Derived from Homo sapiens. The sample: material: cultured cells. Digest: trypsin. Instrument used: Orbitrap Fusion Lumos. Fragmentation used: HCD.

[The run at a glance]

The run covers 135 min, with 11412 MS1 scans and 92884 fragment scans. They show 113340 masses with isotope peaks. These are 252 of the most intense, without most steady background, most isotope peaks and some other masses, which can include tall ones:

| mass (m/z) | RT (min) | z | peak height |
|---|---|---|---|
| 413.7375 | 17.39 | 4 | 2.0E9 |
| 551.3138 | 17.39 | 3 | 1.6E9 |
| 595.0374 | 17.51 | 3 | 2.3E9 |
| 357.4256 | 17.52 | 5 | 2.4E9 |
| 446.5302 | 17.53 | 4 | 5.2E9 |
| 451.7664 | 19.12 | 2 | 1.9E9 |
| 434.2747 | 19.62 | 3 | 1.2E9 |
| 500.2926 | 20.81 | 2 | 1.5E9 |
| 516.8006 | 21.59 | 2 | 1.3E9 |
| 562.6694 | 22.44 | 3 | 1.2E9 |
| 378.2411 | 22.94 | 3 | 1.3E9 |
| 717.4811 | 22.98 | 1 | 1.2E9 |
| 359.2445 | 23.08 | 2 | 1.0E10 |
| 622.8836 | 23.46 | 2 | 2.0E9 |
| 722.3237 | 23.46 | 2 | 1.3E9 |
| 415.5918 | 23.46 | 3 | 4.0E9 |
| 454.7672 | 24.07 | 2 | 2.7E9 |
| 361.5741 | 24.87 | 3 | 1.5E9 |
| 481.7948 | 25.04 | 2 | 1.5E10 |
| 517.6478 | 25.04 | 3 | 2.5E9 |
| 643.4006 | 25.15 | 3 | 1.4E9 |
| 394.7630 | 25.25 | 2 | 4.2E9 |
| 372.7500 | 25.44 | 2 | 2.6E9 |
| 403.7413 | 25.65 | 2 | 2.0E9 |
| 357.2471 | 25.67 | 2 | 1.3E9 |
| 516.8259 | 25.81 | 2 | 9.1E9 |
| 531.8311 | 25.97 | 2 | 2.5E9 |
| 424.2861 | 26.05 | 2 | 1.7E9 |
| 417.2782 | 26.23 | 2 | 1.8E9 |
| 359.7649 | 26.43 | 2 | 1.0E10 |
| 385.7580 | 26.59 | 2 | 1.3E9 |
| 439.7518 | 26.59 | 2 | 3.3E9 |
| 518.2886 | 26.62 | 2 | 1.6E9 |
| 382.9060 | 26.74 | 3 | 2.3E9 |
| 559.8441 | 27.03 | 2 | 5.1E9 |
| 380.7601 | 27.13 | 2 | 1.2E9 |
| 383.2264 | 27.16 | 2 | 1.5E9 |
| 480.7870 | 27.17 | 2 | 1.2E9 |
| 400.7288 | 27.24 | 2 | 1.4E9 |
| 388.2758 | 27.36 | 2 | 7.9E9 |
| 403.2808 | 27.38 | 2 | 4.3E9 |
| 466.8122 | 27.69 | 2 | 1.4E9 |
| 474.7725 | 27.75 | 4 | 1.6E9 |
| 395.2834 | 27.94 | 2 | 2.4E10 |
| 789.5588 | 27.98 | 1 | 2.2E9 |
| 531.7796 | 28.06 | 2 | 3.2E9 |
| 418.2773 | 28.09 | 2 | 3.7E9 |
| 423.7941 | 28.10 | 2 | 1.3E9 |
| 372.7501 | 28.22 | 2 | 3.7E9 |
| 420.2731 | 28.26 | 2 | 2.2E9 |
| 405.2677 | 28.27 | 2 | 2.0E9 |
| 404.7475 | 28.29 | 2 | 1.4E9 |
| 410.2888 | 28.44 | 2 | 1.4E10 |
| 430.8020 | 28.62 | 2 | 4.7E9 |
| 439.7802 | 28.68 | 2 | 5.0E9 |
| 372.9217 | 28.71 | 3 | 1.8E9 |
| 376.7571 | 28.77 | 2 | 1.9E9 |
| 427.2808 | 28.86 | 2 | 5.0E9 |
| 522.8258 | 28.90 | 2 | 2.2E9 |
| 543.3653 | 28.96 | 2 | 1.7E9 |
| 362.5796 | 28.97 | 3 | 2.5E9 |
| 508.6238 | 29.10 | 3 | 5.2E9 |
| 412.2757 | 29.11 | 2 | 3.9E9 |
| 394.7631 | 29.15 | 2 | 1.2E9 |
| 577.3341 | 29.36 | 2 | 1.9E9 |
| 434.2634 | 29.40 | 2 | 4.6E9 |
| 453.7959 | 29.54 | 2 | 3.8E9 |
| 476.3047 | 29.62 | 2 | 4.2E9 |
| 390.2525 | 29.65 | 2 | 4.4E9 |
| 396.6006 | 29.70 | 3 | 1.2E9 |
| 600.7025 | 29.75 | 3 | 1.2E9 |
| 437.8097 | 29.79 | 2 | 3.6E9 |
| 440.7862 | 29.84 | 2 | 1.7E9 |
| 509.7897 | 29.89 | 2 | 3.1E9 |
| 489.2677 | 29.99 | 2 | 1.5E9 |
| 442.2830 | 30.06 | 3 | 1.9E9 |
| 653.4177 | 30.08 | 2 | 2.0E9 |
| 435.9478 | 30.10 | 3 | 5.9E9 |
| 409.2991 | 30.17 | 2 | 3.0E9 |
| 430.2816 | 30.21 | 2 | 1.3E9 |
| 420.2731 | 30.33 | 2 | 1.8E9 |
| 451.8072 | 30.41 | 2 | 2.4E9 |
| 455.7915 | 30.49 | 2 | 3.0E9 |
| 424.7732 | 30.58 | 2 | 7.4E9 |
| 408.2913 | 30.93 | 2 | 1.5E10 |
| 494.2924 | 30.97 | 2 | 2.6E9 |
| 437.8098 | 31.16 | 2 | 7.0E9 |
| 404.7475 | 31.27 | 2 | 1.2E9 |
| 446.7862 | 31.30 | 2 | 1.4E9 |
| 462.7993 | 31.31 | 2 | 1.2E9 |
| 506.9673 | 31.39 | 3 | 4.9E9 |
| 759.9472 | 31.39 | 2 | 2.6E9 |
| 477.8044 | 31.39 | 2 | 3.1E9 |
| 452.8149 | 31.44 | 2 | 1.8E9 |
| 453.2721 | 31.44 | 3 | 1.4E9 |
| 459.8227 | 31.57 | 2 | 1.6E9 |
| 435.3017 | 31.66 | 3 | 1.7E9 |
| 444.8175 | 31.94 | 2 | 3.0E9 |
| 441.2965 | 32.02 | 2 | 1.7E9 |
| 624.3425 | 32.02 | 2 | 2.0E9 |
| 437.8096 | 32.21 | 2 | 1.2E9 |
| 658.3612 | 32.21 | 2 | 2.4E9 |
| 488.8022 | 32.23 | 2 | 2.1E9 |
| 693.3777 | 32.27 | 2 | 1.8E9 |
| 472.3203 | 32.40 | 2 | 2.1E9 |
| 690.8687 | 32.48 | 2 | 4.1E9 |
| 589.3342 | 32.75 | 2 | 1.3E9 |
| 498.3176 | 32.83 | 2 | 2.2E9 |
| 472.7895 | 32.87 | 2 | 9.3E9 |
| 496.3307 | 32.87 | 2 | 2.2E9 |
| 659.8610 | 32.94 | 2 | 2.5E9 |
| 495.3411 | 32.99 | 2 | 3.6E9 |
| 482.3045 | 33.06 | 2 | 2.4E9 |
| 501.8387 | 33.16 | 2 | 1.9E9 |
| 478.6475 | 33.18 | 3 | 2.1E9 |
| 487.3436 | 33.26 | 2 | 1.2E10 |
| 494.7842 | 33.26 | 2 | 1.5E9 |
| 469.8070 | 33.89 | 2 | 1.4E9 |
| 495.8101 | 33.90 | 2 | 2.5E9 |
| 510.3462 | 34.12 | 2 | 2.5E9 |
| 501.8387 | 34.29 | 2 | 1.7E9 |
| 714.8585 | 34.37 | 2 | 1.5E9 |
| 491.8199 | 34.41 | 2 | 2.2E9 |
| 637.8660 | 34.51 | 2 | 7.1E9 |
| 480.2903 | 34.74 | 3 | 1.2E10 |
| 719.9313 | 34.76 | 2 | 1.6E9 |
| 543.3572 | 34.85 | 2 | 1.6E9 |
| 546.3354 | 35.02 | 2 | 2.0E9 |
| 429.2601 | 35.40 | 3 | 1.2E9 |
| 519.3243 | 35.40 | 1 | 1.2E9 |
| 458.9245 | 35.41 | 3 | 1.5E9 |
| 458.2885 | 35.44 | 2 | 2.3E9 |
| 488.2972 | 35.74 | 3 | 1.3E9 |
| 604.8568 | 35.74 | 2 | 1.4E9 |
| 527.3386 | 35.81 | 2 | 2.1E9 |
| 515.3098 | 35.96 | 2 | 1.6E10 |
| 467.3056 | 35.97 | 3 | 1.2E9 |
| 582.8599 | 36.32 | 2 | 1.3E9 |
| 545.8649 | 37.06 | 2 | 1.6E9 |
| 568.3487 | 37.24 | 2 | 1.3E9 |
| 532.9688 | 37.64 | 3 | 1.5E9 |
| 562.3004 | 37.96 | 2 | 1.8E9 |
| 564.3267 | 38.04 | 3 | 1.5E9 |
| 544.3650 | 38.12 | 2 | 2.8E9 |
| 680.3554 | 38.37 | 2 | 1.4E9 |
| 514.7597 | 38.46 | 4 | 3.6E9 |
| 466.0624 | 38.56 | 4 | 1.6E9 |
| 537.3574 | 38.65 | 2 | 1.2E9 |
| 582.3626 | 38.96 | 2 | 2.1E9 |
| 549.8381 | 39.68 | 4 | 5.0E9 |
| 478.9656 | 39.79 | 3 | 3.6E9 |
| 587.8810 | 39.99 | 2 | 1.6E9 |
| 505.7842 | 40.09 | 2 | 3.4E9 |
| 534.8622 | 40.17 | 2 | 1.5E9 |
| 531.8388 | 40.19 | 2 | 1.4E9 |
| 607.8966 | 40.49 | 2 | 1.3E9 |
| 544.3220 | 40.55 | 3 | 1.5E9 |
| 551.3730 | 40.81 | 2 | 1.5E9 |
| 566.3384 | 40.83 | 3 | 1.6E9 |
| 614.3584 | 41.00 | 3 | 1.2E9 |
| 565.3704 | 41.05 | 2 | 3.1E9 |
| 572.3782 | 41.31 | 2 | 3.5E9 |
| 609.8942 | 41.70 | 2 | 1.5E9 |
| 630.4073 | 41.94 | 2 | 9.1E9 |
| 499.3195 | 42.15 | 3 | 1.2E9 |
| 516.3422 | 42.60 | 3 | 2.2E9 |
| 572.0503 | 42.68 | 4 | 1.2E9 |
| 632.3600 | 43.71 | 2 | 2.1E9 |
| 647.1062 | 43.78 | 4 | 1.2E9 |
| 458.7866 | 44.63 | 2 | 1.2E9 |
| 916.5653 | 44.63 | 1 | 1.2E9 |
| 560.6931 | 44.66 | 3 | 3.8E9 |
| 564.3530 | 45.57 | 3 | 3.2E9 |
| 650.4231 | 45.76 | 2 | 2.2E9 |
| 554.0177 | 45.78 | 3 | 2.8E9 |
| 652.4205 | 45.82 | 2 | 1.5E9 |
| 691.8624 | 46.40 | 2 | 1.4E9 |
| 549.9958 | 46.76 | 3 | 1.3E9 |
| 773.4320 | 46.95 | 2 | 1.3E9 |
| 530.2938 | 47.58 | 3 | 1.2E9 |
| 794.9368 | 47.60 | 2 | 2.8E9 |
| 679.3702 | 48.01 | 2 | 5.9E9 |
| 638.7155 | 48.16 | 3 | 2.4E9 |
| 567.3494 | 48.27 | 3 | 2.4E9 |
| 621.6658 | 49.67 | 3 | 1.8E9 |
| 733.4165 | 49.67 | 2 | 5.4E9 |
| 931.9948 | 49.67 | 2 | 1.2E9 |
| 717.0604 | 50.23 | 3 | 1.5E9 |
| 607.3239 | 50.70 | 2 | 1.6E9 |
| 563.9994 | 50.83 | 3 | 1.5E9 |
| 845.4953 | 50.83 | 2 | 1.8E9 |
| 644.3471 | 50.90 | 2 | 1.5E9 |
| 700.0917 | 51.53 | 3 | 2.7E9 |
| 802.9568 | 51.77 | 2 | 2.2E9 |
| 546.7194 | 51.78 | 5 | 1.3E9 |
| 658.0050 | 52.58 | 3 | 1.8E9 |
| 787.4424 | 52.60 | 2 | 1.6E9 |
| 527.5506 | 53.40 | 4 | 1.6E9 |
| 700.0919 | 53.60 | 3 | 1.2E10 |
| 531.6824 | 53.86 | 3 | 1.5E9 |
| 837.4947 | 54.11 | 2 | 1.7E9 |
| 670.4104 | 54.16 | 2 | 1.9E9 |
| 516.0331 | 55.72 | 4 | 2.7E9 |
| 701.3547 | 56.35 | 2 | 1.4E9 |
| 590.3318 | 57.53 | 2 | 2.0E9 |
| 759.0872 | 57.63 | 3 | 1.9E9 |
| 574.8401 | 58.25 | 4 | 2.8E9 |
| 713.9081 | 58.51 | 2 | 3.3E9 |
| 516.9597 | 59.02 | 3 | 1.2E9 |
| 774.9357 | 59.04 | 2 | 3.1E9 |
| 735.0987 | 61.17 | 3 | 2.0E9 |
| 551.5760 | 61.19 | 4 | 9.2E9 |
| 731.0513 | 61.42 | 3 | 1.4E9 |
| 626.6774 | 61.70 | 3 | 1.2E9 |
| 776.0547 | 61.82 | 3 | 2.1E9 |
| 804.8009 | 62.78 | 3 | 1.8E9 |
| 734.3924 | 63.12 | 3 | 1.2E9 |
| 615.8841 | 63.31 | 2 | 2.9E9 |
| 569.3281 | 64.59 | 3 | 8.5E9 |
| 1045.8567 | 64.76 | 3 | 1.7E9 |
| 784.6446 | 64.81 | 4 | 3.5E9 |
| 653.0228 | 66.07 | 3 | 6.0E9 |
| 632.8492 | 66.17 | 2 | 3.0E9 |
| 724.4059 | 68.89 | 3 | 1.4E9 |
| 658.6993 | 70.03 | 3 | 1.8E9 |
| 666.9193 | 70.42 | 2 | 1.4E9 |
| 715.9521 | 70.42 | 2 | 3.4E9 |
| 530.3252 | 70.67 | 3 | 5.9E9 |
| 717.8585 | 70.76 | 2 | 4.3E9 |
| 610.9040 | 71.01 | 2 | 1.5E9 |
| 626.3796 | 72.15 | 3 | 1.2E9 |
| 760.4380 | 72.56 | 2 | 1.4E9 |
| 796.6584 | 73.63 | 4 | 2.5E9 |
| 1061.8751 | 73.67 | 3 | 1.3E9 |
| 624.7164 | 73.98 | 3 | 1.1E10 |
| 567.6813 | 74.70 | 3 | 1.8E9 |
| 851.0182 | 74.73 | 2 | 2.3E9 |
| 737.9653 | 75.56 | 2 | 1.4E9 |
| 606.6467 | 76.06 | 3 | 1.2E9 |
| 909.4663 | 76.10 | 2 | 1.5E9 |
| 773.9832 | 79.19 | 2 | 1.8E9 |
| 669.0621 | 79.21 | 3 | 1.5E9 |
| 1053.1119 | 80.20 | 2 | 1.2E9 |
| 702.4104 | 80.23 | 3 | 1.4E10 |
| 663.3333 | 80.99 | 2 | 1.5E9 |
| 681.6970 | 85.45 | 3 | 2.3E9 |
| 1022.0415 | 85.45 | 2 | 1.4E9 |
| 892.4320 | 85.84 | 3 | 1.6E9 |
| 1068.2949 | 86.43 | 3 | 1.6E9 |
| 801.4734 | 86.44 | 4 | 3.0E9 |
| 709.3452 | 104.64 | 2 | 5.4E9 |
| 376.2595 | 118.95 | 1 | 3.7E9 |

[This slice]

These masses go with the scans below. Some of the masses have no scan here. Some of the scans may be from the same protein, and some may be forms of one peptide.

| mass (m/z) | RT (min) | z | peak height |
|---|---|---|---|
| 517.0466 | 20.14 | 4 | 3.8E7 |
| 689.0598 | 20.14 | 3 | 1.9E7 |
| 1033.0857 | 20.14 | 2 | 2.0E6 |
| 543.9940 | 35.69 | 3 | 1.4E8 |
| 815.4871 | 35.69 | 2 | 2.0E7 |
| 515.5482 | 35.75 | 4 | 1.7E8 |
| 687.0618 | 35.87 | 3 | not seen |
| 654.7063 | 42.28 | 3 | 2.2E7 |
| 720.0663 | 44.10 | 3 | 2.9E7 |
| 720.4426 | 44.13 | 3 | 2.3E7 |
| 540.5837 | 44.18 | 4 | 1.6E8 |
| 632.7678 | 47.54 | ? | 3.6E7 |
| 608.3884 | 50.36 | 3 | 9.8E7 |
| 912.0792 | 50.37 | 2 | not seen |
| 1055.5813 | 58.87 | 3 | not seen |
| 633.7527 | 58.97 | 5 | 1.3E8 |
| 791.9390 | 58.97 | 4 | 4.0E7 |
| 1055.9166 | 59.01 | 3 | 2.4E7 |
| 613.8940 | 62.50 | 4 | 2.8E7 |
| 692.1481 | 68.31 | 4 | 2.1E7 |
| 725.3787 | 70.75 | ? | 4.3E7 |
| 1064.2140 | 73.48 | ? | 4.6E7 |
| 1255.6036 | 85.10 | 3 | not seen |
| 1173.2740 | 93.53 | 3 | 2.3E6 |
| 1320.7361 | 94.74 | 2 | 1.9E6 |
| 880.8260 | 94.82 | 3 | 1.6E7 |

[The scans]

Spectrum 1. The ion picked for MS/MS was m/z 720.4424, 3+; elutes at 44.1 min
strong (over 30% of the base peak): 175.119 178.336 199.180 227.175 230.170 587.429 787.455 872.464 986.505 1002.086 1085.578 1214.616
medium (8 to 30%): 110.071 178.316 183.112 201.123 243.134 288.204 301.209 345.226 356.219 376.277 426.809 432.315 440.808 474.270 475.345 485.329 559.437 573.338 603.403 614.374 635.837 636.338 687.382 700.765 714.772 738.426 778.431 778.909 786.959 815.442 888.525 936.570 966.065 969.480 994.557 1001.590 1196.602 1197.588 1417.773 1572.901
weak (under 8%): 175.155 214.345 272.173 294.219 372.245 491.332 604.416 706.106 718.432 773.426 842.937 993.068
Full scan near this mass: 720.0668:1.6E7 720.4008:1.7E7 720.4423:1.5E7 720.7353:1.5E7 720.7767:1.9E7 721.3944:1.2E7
Labelled peaks: y1 +R = 175.119 | y2 +L = 288.204 | y4 +GE = 474.270 | y11++ = 738.426 | y12 +P = 1572.901 | y12++ = 786.959 | b1 +[+229.1629]-K[+229.1629] = 587.429 | b1++ = 294.219 | b4++ +PPV = 440.808 | b5++ +T = 491.332 | b11++ = 936.570 | y12-NH3++ = 778.431 | a1 = 559.437 | parent-NH3+++ = 714.772 | tag ion = 230.170 | y12++ isotope = 787.455
Hits:
  [+229.1629]-K[+229.1629]PPVTFAEK[+229.1629]GELR, 0.99
Apparently also in the isolation window: [+229.1629]-AALEQREQDAVDQVK[+229.1629] [z=3] - b2 = 372.245 | y1 = 376.277 | y2 = 475.345 | b3 = 485.329 | y3 = 603.403 | b4 = 614.374 | y4 = 718.432

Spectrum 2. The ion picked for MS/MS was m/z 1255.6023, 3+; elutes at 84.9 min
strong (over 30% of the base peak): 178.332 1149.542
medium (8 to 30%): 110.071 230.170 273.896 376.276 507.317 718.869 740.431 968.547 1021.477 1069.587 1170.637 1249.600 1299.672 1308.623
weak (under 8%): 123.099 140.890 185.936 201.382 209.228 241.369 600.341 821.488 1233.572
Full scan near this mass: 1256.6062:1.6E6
Labelled peaks: y1 +K[+229.1629] = 376.276 | y2 +M = 507.317 | y5 +NSI = 821.488 | y6 +F = 968.547 | y7 +T = 1069.587 | y8 +T = 1170.637 | y9 +E = 1299.672 | y10++ +H = 718.869 | imm H = 110.071 | tag ion = 230.170
Hits:
  [+229.1629]-C[+57.0215]PEALFQPC[+57.0215]FLGMESC[+57.0215]GIHETTFNSIMK[+229.1629] via the M+2 peak, 0.90

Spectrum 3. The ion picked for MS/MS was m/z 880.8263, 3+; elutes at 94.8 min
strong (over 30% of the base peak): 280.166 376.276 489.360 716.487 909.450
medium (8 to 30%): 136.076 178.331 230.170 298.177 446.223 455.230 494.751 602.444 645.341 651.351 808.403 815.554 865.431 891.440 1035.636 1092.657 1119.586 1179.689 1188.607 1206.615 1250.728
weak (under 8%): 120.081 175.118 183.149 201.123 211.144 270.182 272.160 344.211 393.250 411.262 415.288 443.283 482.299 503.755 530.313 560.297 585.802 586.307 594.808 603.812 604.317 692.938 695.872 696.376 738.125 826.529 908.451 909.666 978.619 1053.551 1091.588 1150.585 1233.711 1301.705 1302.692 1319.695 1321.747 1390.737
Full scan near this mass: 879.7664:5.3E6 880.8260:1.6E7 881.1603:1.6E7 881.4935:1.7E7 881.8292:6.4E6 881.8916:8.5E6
Labelled peaks: y1 +K[+229.1629] = 376.276 | y2 +I = 489.360 | y3 +I = 602.444 | y4 +N = 716.487 | y5 +V = 815.554 | y6 +Y = 978.619 | y7 +G = 1035.636 | y8 +G = 1092.657 | y9 +S = 1179.689 | y10 +A = 1250.728 | b1 +[+229.1629]-N = 344.211 | b2 +V = 443.283 | b3 +S = 530.313 | b4 +D = 645.341 | b5 +Y = 808.403 | b6 +T = 909.450 | b8 +PL = 1119.586 | b9 +S = 1206.615 | b10 +L = 1319.695 | b11 +A = 1390.737 | y10-NH3 = 1233.711 | b6-H2O = 891.440 | b9-H2O = 1188.607 | b10-H2O = 1301.705 | b10-NH3 = 1302.692 | a2 = 415.288 | a8 = 1091.588 | int PL-CO = 183.149 | int LS = 201.123 | int PL = 211.144 | int SLA = 272.160 | int PLS-H2O = 280.166 | int PLS = 298.177 | int PLSL = 411.262 | int PLSLA = 482.299 | imm Y = 136.076 | tag ion = 230.170
Hits:
  [+229.1629]-NVSDYTPLSLAASGGYVNIIK[+229.1629], 0.99

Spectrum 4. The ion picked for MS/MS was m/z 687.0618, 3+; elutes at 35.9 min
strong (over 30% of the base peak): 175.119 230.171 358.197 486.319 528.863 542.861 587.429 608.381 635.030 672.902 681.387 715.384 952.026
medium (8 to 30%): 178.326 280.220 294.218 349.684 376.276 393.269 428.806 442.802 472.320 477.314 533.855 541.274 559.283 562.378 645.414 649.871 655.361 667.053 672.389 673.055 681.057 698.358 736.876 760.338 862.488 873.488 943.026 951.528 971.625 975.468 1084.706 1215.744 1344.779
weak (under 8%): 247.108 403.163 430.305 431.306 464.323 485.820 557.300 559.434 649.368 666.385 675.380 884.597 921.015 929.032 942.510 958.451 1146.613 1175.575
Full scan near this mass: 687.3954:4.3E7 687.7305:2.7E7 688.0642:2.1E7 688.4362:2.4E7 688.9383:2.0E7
Labelled peaks: y1 +R = 175.119 | y6 = 715.384 | y6++ = 358.197 | y8 +ME = 975.468 | y10 +SI = 1175.575 | y13++ +PTV = 736.876 | b1 +[+229.1629]-K[+229.1629] = 587.429 | b1++ = 294.218 | b3++ +PT = 393.269 | b4 +V = 884.597 | b4++ = 442.802 | b5 +S = 971.625 | b5++ = 486.319 | b6 +I = 1084.706 | b6++ = 542.861 | b7 +M = 1215.744 | b7++ = 608.381 | b8++ +E = 672.902 | y6-NH3 = 698.358 | y6-NH3++ = 349.684 | y8-NH3 = 958.451 | b5-H2O++ = 477.314 | b6-H2O++ = 533.855 | a1 = 559.434 | parent-H2O+++ = 681.057 | parent-NH3+++ = 681.387 | int PGETR = 541.274 | tag ion = 230.171
Hits:
  [+229.1629]-K[+229.1629]PTVSIMEPGETRR, 0.99

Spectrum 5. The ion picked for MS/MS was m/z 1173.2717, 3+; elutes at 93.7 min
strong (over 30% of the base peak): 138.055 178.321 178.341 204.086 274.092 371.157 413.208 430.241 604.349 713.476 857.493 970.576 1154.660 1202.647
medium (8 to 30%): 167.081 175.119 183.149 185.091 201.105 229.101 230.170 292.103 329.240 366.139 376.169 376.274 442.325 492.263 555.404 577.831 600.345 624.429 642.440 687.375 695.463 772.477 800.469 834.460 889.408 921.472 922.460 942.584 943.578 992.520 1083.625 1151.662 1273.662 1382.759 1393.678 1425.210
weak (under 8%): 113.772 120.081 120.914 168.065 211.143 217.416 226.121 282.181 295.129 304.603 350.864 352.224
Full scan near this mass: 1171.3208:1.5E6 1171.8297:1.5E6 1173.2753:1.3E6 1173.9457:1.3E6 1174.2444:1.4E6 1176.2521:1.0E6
Labelled peaks: y1 +R = 175.119 | y4 +PGT = 430.241 | y6 +GI = 600.345 | y7 +S = 687.375 | y9 +SF = 921.472 | y10 +A = 992.520 | y12 +PL = 1202.647 | b1 +[+229.1629]-V = 329.240 | b4 +STS = 604.349 | b6 +PV = 800.469 | b7 +G = 857.493 | b8 +L = 970.576 | b10 +PS = 1154.660 | b12 +ID = 1382.759 | y4-NH3 = 413.208 | a6 = 772.477 | a8 = 942.584 | int APL = 282.181 | imm F = 120.081 | tag ion = 230.170
Hits:
  [+229.1629]-VSTSPVGLPSIDPSGSSPSSSSAPLASFSGIPGTR via the M+2 peak, 0.90

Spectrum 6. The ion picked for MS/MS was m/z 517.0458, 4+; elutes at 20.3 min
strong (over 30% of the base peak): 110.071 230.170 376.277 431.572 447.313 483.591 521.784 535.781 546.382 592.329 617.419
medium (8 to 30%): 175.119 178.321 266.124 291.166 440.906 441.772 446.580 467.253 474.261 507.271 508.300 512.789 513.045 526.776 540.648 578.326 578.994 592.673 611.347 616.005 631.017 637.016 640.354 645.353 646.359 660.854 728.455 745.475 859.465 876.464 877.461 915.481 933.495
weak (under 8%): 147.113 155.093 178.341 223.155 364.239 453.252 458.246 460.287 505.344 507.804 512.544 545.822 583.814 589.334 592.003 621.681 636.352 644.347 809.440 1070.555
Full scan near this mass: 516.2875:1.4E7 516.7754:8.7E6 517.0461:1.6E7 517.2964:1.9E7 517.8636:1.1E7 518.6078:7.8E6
Labelled peaks: y1 +K[+229.1629] = 376.277 | y2 +A = 447.313 | y3 +V = 546.382 | y4 +A = 617.419 | y5 +Q = 745.475 | y6++ +H = 441.772 | b7 = 933.495 | b7++ = 467.253 | b8 +H = 1070.555 | b8++ = 535.781 | b9++ +L = 592.329 | b10++ +H = 660.854 | b10+++ = 440.906 | b11+++ +Q = 483.591 | b12+++ +A = 507.271 | y5-NH3 = 728.455 | b7-H2O = 915.481 | b7-H2O++ = 458.246 | b8-H2O++ = 526.776 | b9-NH3++ = 583.814 | parent-H2O++++ = 512.544 | parent-NH3++++ = 512.789 | int HQ = 266.124 | imm H = 110.071 | tag ion = 230.170
Hits:
  [+229.1629]-RGSNTTSHLHQAVAK[+229.1629], 0.99

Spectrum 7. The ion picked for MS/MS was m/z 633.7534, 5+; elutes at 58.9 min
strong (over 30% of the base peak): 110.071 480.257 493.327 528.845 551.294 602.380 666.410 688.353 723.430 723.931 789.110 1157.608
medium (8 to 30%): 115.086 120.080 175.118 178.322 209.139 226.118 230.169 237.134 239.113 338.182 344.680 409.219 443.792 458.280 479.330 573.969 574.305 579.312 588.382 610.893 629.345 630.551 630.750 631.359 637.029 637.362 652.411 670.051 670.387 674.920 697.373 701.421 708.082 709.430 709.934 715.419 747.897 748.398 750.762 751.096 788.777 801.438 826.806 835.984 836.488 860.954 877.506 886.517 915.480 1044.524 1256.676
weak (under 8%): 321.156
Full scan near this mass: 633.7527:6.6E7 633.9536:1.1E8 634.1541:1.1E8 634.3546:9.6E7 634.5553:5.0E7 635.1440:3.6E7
Labelled peaks: y1 +R = 175.118 | y2 +Y = 338.182 | y3 +A = 409.219 | y4 +A = 480.257 | y5 +A = 551.294 | y6 +H = 688.353 | y6++ = 344.680 | y7 +L = 801.438 | y8 +N = 915.480 | y9 +E = 1044.524 | y10 +I = 1157.608 | y10++ = 579.312 | y11 +V = 1256.676 | y12++ +H = 697.373 | y13++ +T = 747.897 | y15+++ +PQ = 573.969 | b2 +[+229.1629]-ID = 458.280 | b4++ +K[+229.1629]A = 443.792 | b5++ +V = 493.327 | b6++ +A = 528.845 | b7++ +F = 602.380 | b8++ +Q = 666.410 | b9++ +N = 723.430 | b11++ +PQ = 835.984 | b12++ +T = 886.517 | b13+++ +H = 637.029 | b14+++ +V = 670.051 | b16+++ +IE = 750.762 | b17+++ +N = 788.777 | y2-NH3 = 321.156 | b12-H2O++ = 877.506 | int HV-CO = 209.139 | int PQ = 226.118 | int HV = 237.134 | int TH = 239.113 | imm H = 110.071 | imm F = 120.080 | tag ion = 230.169 | y15+++ isotope = 574.305 | b13+++ isotope = 637.362 | b14+++ isotope = 670.387 | b9++ isotope = 723.931 | y13++ isotope = 748.398 | b16+++ isotope = 751.096 | b17+++ isotope = 789.110 | b11++ isotope = 836.488
Hits:
  [+229.1629]-IDK[+229.1629]AVAFQNPQTHVIENLHAAAYR, 0.99

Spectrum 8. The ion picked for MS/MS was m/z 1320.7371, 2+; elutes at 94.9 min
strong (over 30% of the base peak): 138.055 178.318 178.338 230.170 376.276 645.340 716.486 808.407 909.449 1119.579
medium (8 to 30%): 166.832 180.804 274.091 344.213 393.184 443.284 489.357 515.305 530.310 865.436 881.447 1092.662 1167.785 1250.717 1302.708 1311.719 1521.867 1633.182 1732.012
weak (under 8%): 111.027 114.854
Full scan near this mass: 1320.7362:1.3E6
Same neutral mass as scan 3, at another charge and at about the same time. Recurring here: that scan's b5, b6, b8, y1, y2, y4, y8 and y10.
Labelled peaks: y1 +K[+229.1629] = 376.276 | y2 +I = 489.357 | y4 +NI = 716.486 | y8 = 1092.662 | y10 +AS = 1250.717 | y13 +SLA = 1521.867 | y15 +PL = 1732.012 | b1 +[+229.1629]-N = 344.213 | b2 +V = 443.284 | b3 +S = 530.310 | b4 +D = 645.340 | b5 +Y = 808.407 | b6 +T = 909.449 | b8 +PL = 1119.579 | parent-H2O++ = 1311.719 | tag ion = 230.170
Hits:
  [+229.1629]-NVSDYTPLSLAASGGYVNIIK[+229.1629], 0.99

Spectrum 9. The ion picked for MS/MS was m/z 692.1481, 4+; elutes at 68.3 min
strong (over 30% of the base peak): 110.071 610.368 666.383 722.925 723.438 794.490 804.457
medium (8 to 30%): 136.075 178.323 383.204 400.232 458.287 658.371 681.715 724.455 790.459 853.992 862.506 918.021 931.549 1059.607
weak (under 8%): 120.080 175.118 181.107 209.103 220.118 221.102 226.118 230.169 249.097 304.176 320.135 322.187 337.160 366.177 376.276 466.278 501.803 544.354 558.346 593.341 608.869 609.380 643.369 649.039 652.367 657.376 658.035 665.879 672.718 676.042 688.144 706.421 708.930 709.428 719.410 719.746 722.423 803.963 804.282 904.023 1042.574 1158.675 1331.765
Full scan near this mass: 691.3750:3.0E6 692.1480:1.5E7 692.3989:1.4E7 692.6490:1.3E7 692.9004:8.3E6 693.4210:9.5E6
Labelled peaks: y1 +R = 175.118 | y3 +PQ = 400.232 | y5 +PL = 610.368 | y7 +AI = 794.490 | y8 +H = 931.549 | y8++ = 466.278 | y9 +Q = 1059.607 | y10 +V = 1158.675 | b4++ = 458.287 | b5++ +S = 501.803 | b6++ +L = 558.346 | b7++ +T = 608.869 | b8 +D = 1331.765 | b8++ = 666.383 | b9++ +L = 722.925 | b10++ +Y = 804.457 | b11++ +V = 853.992 | b12++ +Q = 918.021 | b13+++ +H = 658.035 | b14+++ +A = 681.715 | b15+++ +I = 719.410 | y3-NH3 = 383.204 | y5-NH3 = 593.341 | y6-NH3 = 706.421 | y9-NH3 = 1042.574 | b8-H2O++ = 657.376 | int HA-CO = 181.107 | int HA = 209.103 | int PQ = 226.118 | int HAI = 322.187 | int QHA = 337.160 | imm H = 110.071 | imm Y = 136.075 | tag ion = 230.169 | b13+++ isotope = 658.371 | b15+++ isotope = 719.746
Hits:
  [+229.1629]-VNK[+229.1629]DSLTDLYVQHAIPLPQR, 0.99

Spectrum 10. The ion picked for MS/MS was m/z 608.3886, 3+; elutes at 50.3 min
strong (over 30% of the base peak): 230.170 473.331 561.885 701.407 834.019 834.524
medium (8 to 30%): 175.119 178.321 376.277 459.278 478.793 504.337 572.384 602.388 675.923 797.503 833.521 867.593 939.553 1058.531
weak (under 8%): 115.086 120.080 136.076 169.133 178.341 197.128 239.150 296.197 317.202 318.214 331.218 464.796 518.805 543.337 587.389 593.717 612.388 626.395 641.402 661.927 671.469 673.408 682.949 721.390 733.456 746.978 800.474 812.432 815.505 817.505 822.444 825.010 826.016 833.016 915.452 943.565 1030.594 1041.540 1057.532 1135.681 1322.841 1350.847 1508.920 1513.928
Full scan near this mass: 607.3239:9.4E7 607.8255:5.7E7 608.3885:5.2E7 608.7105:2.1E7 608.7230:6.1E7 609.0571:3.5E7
Labelled peaks: y1 +K[+229.1629] = 376.277 | y2 +P = 473.331 | y4 +VV = 671.469 | y6 +PV = 867.593 | y8++ +VR = 561.885 | y10++ +LE = 682.949 | y11++ +Q = 746.978 | b1 +[+229.1629]-T = 331.218 | b2 +Q = 459.278 | b4 +LE = 701.407 | b5 +V = 800.474 | b6++ +R = 478.793 | b10 = 1350.847 | b10++ = 675.923 | b6-NH3 = 939.553 | b7-NH3++ = 518.805 | b8-NH3 = 1135.681 | a4 = 673.408 | a10 = 1322.841 | parent-H2O+++ = 602.388 | int PV-CO = 169.133 | int PV = 197.128 | int PVV = 296.197 | tag ion = 230.170
Hits:
  [+229.1629]-TQLEVRPVVVPK[+229.1629], 0.99

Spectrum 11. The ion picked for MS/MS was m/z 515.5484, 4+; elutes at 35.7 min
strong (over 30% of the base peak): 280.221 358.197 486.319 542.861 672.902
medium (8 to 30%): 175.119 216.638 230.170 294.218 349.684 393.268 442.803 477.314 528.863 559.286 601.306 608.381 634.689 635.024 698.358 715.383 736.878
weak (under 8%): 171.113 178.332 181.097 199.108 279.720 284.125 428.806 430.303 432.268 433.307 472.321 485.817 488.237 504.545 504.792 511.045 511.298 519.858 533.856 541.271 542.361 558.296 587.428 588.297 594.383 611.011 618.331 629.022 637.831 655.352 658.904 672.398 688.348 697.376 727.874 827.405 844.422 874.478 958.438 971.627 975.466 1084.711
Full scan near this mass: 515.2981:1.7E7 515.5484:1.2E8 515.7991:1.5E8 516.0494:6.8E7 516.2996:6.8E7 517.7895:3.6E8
The same neutral mass as scan 4, in a different charge state and at about the same time. Shared peaks include that scan's b6++, b7++, b8++, y1, y6, y6++, y8 and y13++.
Labelled peaks: y1 +R = 175.119 | y3 +TR = 432.268 | y3++ = 216.638 | y5 +GE = 618.331 | y6 +P = 715.383 | y6++ = 358.197 | y7 +E = 844.422 | y8 +M = 975.466 | y8++ = 488.237 | y10++ +SI = 588.297 | y11++ +V = 637.831 | y12++ +T = 688.348 | y13++ +P = 736.878 | b1 +[+229.1629]-K[+229.1629] = 587.428 | b1++ = 294.218 | b3++ +PT = 393.268 | b4++ +V = 442.803 | b5 +S = 971.627 | b5++ = 486.319 | b6 +I = 1084.711 | b6++ = 542.861 | b7++ +M = 608.381 | b8++ +E = 672.902 | b13+++ = 629.022 | y5-NH3 = 601.306 | y6-H2O = 697.376 | y6-NH3 = 698.358 | y6-NH3++ = 349.684 | y7-NH3 = 827.405 | y8-NH3 = 958.438 | y13-H2O++ = 727.874 | b5-H2O++ = 477.314 | b6-H2O++ = 533.856 | parent-H2O++++ = 511.045 | parent-NH3++++ = 511.298 | int PT-CO = 171.113 | int PT-H2O = 181.097 | int PT = 199.108 | int EPG = 284.125 | int PGETR = 541.271 | tag ion = 230.170
Hits:
  [+229.1629]-K[+229.1629]PTVSIMEPGETRR, 0.99

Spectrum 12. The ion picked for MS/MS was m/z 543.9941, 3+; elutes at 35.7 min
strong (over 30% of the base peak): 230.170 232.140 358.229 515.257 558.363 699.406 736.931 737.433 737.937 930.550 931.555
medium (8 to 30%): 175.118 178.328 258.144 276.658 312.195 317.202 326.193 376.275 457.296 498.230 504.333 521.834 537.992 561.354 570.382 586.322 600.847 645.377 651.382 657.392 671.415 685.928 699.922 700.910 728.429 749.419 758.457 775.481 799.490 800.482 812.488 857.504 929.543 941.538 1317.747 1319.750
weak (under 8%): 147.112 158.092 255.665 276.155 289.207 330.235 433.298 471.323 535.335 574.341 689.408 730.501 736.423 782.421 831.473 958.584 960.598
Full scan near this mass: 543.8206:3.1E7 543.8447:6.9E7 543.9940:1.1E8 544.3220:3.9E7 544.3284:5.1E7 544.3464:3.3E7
Labelled peaks: y1 +R = 175.118 | y2 +G = 232.140 | y5 +PGE = 515.257 | y10++ = 600.847 | y11++ +L = 657.392 | b1 +[+229.1629]-S = 317.202 | b4 +LGS = 574.341 | b5 +A = 645.377 | b6 +L = 758.457 | b7++ +K[+229.1629] = 558.363 | b10++ +PGE = 699.922 | b11++ +G = 728.429 | y1-NH3 = 158.092 | y5-NH3 = 498.230 | a1 = 289.207 | parent-H2O+++ = 537.992 | int LGS = 258.144 | tag ion = 230.170
Hits:
  [+229.1629]-SLGSALK[+229.1629]PGEGR, 0.99

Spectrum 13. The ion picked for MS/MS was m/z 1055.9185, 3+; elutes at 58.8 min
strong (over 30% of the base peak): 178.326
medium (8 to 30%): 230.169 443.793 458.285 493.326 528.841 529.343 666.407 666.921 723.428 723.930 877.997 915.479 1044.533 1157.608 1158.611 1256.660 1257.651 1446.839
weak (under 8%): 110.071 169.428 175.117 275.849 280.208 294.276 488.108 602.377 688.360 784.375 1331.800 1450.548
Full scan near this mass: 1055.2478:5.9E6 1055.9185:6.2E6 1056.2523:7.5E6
Labelled peaks: y1 +R = 175.117 | y6 = 688.360 | y8 +NL = 915.479 | y9 +E = 1044.533 | y10 +I = 1157.608 | y11 +V = 1256.660 | b2 +[+229.1629]-ID = 458.285 | b4++ +K[+229.1629]A = 443.793 | b5++ +V = 493.326 | b6++ +A = 528.841 | b7++ +F = 602.377 | b8 +Q = 1331.800 | b8++ = 666.407 | b9++ +N = 723.428 | b12-NH3++ = 877.997 | imm H = 110.071 | tag ion = 230.169 | b6++ isotope = 529.343 | b9++ isotope = 723.930 | y10 isotope = 1158.611
Hits:
  [+229.1629]-IDK[+229.1629]AVAFQNPQTHVIENLHAAAYR via the M+1 peak, 0.99

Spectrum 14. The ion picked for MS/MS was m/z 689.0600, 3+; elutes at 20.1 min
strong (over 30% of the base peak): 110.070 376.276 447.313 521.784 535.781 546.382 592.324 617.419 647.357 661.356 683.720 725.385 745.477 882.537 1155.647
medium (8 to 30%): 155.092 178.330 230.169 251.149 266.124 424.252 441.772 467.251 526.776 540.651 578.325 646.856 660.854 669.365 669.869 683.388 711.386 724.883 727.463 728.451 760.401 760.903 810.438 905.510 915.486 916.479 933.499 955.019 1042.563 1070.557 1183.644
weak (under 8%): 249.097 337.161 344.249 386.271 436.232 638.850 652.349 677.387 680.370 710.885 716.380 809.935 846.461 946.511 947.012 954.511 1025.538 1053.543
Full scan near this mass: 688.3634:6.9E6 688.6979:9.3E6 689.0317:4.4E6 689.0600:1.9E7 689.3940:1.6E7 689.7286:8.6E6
The same neutral mass as scan 6, at another charge and at about the same time. The peaks in common include that scan's b9++, b10++, y1, y2, y3, y4, y5 and y6++.
Labelled peaks: y1 +K[+229.1629] = 376.276 | y2 +A = 447.313 | y3 +V = 546.382 | y4 +A = 617.419 | y5 +Q = 745.477 | y6 +H = 882.537 | y6++ = 441.772 | b1 +[+229.1629]-R = 386.271 | b6 = 846.461 | b7 +S = 933.499 | b7++ = 467.251 | b8 +H = 1070.557 | b8++ = 535.781 | b9 +L = 1183.644 | b9++ = 592.324 | b10++ +H = 660.854 | b11++ +Q = 724.883 | b12++ +A = 760.401 | b13++ +V = 809.935 | y5-NH3 = 728.451 | b7-H2O = 915.486 | b8-H2O++ = 526.776 | a8 = 1042.563 | a9 = 1155.647 | parent-NH3+++ = 683.388 | int HL = 251.149 | int HQ = 266.124 | int HQA = 337.161 | int HQAV = 436.232 | imm H = 110.070 | tag ion = 230.169 | b10++ isotope = 661.356 | parent-NH3+++ isotope = 683.720 | b11++ isotope = 725.385 | b12++ isotope = 760.903
Hits:
  [+229.1629]-RGSNTTSHLHQAVAK[+229.1629], 0.99

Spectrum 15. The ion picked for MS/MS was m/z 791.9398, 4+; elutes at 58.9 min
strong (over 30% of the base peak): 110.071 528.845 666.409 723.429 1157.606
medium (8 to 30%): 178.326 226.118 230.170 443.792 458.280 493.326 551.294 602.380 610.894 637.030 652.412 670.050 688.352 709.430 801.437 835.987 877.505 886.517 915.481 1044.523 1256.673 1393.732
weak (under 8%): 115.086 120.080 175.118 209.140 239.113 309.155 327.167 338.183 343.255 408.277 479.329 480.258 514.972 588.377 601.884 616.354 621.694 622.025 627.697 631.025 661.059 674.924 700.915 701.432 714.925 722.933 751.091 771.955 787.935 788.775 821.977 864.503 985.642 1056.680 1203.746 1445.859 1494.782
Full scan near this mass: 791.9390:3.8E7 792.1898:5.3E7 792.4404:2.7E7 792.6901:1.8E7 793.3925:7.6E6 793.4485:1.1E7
The same neutral mass as scan 7, in a different charge state and at about the same time. The peaks in common include that scan's y4, y5, y6, y7, y8, y9, y10 and y11.
Labelled peaks: y1 +R = 175.118 | y2 +Y = 338.183 | y4 +AA = 480.258 | y5 +A = 551.294 | y6 +H = 688.352 | y7 +L = 801.437 | y8 +N = 915.481 | y9 +E = 1044.523 | y10 +I = 1157.606 | y11 +V = 1256.673 | y12 +H = 1393.732 | y13 +T = 1494.782 | b1 +[+229.1629]-I = 343.255 | b2 +D = 458.280 | b3++ +K[+229.1629] = 408.277 | b4++ +A = 443.792 | b5 +V = 985.642 | b5++ = 493.326 | b6 +A = 1056.680 | b6++ = 528.845 | b7 +F = 1203.746 | b7++ = 602.380 | b8++ +Q = 666.409 | b9 +N = 1445.859 | b9++ = 723.429 | b10++ +P = 771.955 | b11++ +Q = 835.987 | b12++ +T = 886.517 | b13+++ +H = 637.030 | b14+++ +V = 670.050 | b17+++ +IEN = 788.775 | b12-H2O++ = 877.505 | int PQ = 226.118 | int TH = 239.113 | int PQT-H2O = 309.155 | int PQT = 327.167 | imm H = 110.071 | imm F = 120.080 | tag ion = 230.170
Hits:
  [+229.1629]-IDK[+229.1629]AVAFQNPQTHVIENLHAAAYR, 0.99

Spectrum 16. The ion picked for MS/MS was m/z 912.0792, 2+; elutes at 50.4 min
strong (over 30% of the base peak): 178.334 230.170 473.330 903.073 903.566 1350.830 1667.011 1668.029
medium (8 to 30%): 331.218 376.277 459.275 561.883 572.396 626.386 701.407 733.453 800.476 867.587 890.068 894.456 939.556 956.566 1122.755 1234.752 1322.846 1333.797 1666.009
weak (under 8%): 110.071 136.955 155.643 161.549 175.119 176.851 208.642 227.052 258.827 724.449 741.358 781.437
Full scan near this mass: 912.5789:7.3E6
The same neutral mass as scan 10, at another charge and at about the same time. The peaks in common include scan 10's b2, b4, b5, b10, y1, y2, y6 and y8++.
Labelled peaks: y1 +K[+229.1629] = 376.277 | y2 +P = 473.330 | y3 +V = 572.396 | y6 +PVV = 867.587 | y8 +VR = 1122.755 | y8++ = 561.883 | b1 +[+229.1629]-T = 331.218 | b2 +Q = 459.275 | b4 +LE = 701.407 | b5 +V = 800.476 | b6 +R = 956.566 | b9++ +PVV = 626.386 | b10 +V = 1350.830 | b11++ +P = 724.449 | b6-NH3 = 939.556 | b9-NH3 = 1234.752 | b10-NH3 = 1333.797 | a10 = 1322.846 | parent-H2O++ = 903.073 | parent-NH3++ = 903.566 | tag ion = 230.170
Hits:
  [+229.1629]-TQLEVRPVVVPK[+229.1629], 0.99

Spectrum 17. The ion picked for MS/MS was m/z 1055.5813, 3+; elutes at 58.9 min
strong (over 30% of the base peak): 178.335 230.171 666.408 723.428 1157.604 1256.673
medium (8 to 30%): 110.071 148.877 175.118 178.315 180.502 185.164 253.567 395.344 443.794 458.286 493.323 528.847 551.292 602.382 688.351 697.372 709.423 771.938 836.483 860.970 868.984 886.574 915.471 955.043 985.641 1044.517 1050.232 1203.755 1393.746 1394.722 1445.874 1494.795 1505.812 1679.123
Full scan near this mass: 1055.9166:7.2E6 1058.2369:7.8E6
The same neutral mass as scan 15, at another charge and at about the same time. The peaks in common include scan 15's y5, y6, y8, y9, y10, y11, y12 and y13.
Labelled peaks: y1 +R = 175.118 | y5 = 551.292 | y6 +H = 688.351 | y8 +NL = 915.471 | y9 +E = 1044.517 | y10 +I = 1157.604 | y11 +V = 1256.673 | y12 +H = 1393.746 | y12++ = 697.372 | y13 +T = 1494.795 | b2 +[+229.1629]-ID = 458.286 | b4 +K[+229.1629]A = 886.574 | b4++ = 443.794 | b5 +V = 985.641 | b5++ = 493.323 | b6++ +A = 528.847 | b7 +F = 1203.755 | b7++ = 602.382 | b8++ +Q = 666.408 | b9 +N = 1445.874 | b9++ = 723.428 | b13++ = 955.043 | imm H = 110.071 | tag ion = 230.171
Hits:
  [+229.1629]-IDK[+229.1629]AVAFQNPQTHVIENLHAAAYR, 0.99

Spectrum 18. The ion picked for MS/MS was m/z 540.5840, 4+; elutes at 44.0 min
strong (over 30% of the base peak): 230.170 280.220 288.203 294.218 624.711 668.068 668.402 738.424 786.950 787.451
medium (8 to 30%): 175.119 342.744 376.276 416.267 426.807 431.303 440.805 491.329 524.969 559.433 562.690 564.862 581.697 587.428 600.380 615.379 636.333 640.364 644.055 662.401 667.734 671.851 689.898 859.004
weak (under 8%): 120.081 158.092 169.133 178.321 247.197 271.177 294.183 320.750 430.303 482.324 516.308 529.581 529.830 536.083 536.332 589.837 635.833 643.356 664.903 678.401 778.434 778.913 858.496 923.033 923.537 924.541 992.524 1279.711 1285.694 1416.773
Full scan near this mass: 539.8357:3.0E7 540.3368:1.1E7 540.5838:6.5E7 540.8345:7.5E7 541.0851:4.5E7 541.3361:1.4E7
Same neutral mass as scan 1, at another charge and at about the same time. The peaks in common include scan 1's b1, b1++, b4++, b5++, y1, y2, y11++ and y12++.
Labelled peaks: y1 +R = 175.119 | y2 +L = 288.203 | y5++ +K[+229.1629]GE = 416.267 | y7++ +AE = 516.308 | y8++ +F = 589.837 | y9 +T = 1279.711 | y9++ = 640.364 | y10++ +V = 689.898 | y11++ +P = 738.424 | y12++ +P = 786.950 | y12+++ = 524.969 | b1 +[+229.1629]-K[+229.1629] = 587.428 | b1++ = 294.218 | b2++ +P = 342.744 | b4++ +PV = 440.805 | b5++ +T = 491.329 | b6++ +F = 564.862 | b7++ +A = 600.380 | b8++ +E = 664.903 | b9+++ +K[+229.1629] = 562.690 | b10+++ +G = 581.697 | b11+++ +E = 624.711 | b12+++ +L = 662.401 | y1-NH3 = 158.092 | y2-NH3 = 271.177 | y12-NH3++ = 778.434 | b5-H2O++ = 482.324 | a1 = 559.433 | parent-H2O++++ = 536.083 | parent-NH3++++ = 536.332 | int PPV = 294.183 | imm F = 120.081 | tag ion = 230.170 | y12++ isotope = 787.451
Hits:
  [+229.1629]-K[+229.1629]PPVTFAEK[+229.1629]GELR, 0.99

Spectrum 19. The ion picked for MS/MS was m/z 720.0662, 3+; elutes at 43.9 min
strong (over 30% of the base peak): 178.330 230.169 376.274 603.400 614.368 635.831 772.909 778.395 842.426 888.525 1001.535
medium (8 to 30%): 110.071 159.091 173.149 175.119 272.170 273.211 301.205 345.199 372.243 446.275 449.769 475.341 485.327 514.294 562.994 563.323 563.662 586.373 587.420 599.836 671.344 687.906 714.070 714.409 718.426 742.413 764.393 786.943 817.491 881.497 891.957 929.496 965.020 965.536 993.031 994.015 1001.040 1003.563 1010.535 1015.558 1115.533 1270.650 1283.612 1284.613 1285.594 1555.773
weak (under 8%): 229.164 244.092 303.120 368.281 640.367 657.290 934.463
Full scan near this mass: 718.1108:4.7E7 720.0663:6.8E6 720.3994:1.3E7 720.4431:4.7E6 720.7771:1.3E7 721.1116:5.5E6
Labelled peaks: y1 +K[+229.1629] = 376.274 | y2 +V = 475.341 | y3 +Q = 603.400 | y4 +D = 718.426 | y5 +V = 817.491 | y6 +A = 888.525 | y7 +D = 1003.563 | y11++ = 772.909 | y14++ +ALE = 929.496 | b1 +[+229.1629]-A = 301.205 | b2 +A = 372.243 | b3 +L = 485.327 | b4 +E = 614.368 | b6++ +QR = 449.769 | b7++ +E = 514.294 | b9 +QD = 1270.650 | b9++ = 635.831 | b10++ +A = 671.344 | b12 +VD = 1555.773 | b12++ = 778.395 | b13++ +Q = 842.426 | b14++ +V = 891.957 | y3-NH3 = 586.373 | y11-NH3++ = 764.393 | b6-NH3 = 881.497 | b7-NH3 = 1010.535 | a1 = 273.211 | parent-H2O+++ = 714.070 | int QD = 244.092 | tag ion = 230.169 | parent-H2O+++ isotope = 714.409
Hits:
  [+229.1629]-AALEQREQDAVDQVK[+229.1629], 0.99

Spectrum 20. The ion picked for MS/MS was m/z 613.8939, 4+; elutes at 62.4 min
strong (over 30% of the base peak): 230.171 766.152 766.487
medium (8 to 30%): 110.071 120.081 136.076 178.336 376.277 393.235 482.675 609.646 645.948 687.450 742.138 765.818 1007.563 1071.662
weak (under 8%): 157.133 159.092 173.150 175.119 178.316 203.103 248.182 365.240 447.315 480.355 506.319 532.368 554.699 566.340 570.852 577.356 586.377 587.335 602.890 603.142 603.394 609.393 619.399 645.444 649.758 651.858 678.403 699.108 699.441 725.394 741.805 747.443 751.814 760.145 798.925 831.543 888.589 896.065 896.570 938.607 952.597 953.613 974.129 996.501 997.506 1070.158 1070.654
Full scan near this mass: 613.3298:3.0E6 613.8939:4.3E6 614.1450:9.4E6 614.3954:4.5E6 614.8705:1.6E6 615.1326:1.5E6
Labelled peaks: y1 +K[+229.1629] = 376.277 | y4++ +LLK[+229.1629] = 480.355 | y6+++ +K[+229.1629]E = 482.675 | y8++ +TD = 831.543 | y8+++ = 554.699 | y10++ +TI = 938.607 | y11++ +A = 974.129 | y11+++ = 649.758 | y12+++ +I = 687.450 | b1 +[+229.1629]-Y = 393.235 | b2 +I = 506.319 | b3 +A = 577.356 | b4 +T = 678.403 | b7 +ITD = 1007.563 | b9++ +K[+229.1629]E = 747.443 | a1 = 365.240 | parent-H2O++++ = 609.393 | imm Y = 136.076 | tag ion = 230.171 | parent-H2O++++ isotope = 609.646
Hits:
  [+229.1629]-YIATITDK[+229.1629]ELLK[+229.1629]K[+229.1629], 0.99

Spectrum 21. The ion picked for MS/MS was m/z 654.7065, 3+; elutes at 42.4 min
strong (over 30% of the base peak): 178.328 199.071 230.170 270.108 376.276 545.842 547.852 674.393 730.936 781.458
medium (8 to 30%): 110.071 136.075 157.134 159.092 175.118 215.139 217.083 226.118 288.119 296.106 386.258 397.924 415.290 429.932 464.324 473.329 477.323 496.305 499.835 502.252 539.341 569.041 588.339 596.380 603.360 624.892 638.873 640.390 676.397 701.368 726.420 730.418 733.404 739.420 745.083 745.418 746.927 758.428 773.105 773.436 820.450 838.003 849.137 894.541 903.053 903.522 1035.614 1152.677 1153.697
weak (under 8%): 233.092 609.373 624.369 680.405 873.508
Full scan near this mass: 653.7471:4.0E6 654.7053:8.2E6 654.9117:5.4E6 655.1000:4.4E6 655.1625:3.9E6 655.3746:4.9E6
Labelled peaks: y1 +K[+229.1629] = 376.276 | y2 +Y = 539.341 | y3 +H = 676.397 | y5++ +K[+229.1629]G = 545.842 | y6++ +D = 603.360 | y7++ +A = 638.873 | y8++ +A = 674.393 | y9++ +I = 730.936 | y10++ +T = 781.458 | y11++ +L = 838.003 | b2 +DT = 217.083 | b3 +A = 288.119 | b5 +LT = 502.252 | b2-H2O = 199.071 | b3-H2O = 270.108 | imm H = 110.071 | imm Y = 136.075 | tag ion = 230.170
Hits:
  DTALTIAADK[+229.1629]GHYK[+229.1629], 0.99

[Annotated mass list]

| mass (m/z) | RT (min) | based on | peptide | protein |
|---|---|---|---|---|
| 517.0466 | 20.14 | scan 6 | [+229.1629]-RGSNTTSHLHQAVAK[+229.1629] | UQCRC2 |
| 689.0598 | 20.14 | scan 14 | [+229.1629]-RGSNTTSHLHQAVAK[+229.1629] | UQCRC2 |
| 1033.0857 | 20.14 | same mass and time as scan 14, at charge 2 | [+229.1629]-RGSNTTSHLHQAVAK[+229.1629] | UQCRC2 |
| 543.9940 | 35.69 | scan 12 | [+229.1629]-SLGSALK[+229.1629]PGEGR | TRIM29 |
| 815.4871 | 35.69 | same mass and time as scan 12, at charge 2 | [+229.1629]-SLGSALK[+229.1629]PGEGR | TRIM29 |
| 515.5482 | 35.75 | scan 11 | [+229.1629]-K[+229.1629]PTVSIMEPGETRR | TRIM29 |
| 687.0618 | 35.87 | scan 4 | [+229.1629]-K[+229.1629]PTVSIMEPGETRR | TRIM29 |
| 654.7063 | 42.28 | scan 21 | DTALTIAADK[+229.1629]GHYK[+229.1629] | ANKHD1 (or a close relative) |
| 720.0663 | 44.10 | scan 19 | [+229.1629]-AALEQREQDAVDQVK[+229.1629] | TRIM29 |
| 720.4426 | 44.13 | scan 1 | [+229.1629]-K[+229.1629]PPVTFAEK[+229.1629]GELR | TRIM29 |
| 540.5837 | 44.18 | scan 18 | [+229.1629]-K[+229.1629]PPVTFAEK[+229.1629]GELR | TRIM29 |
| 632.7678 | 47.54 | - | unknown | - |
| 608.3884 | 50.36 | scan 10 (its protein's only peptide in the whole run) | [+229.1629]-TQLEVRPVVVPK[+229.1629] | ROBO1 (rests on one peptide) |
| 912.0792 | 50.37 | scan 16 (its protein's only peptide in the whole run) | [+229.1629]-TQLEVRPVVVPK[+229.1629] | ROBO1 (rests on one peptide) |
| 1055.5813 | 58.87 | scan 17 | [+229.1629]-IDK[+229.1629]AVAFQNPQTHVIENLHAAAYR | UQCRC2 |
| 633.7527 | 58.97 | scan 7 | [+229.1629]-IDK[+229.1629]AVAFQNPQTHVIENLHAAAYR | UQCRC2 |
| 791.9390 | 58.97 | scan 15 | [+229.1629]-IDK[+229.1629]AVAFQNPQTHVIENLHAAAYR | UQCRC2 |
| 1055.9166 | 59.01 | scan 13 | [+229.1629]-IDK[+229.1629]AVAFQNPQTHVIENLHAAAYR via the M+1 peak | UQCRC2 |
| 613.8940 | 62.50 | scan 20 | [+229.1629]-YIATITDK[+229.1629]ELLK[+229.1629]K[+229.1629] | ANKHD1 |
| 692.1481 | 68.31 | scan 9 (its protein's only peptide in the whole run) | [+229.1629]-VNK[+229.1629]DSLTDLYVQHAIPLPQR | C2orf49 (rests on one peptide) |
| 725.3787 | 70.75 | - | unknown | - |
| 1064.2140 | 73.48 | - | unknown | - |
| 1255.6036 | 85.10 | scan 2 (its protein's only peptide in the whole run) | [+229.1629]-C[+57.0215]PEALFQPC[+57.0215]FLGMESC[+57.0215]GIHETTFNSIMK[+229.1629] via the M+2 peak | POTEE (or a close relative) (rests on one peptide) |
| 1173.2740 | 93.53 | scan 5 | [+229.1629]-VSTSPVGLPSIDPSGSSPSSSSAPLASFSGIPGTR via the M+2 peak | ANKHD1 |
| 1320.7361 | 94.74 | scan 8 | [+229.1629]-NVSDYTPLSLAASGGYVNIIK[+229.1629] | ANKHD1 (or a close relative) |
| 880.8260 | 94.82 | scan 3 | [+229.1629]-NVSDYTPLSLAASGGYVNIIK[+229.1629] | ANKHD1 (or a close relative) |

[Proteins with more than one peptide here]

- Scans 1, 4, 11, 12, 18 and 19: 4 peptides of Tripartite motif-containing protein 29 (TRIM29, Q14134). These scans cover residues 55-66, 116-128, 137-150 and 330-344 of its 588 residues.
- Scans 3, 5, 8, 20 and 21: 4 peptides of Ankyrin repeat and KH domain-containing protein 1 (ANKHD1, Q8IWZ3). These scans cover residues 1152-1172, 1293-1306, 1393-1405 and 2278-2312 of its 2542 residues. 2 of the peptides could also come from a close relative.
- Scans 6, 7, 13, 14, 15 and 17: 2 peptides of Cytochrome b-c1 complex subunit 2, mitochondrial (UQCRC2, P22695). These scans cover residues 160-183 and 301-315 of its 453 residues.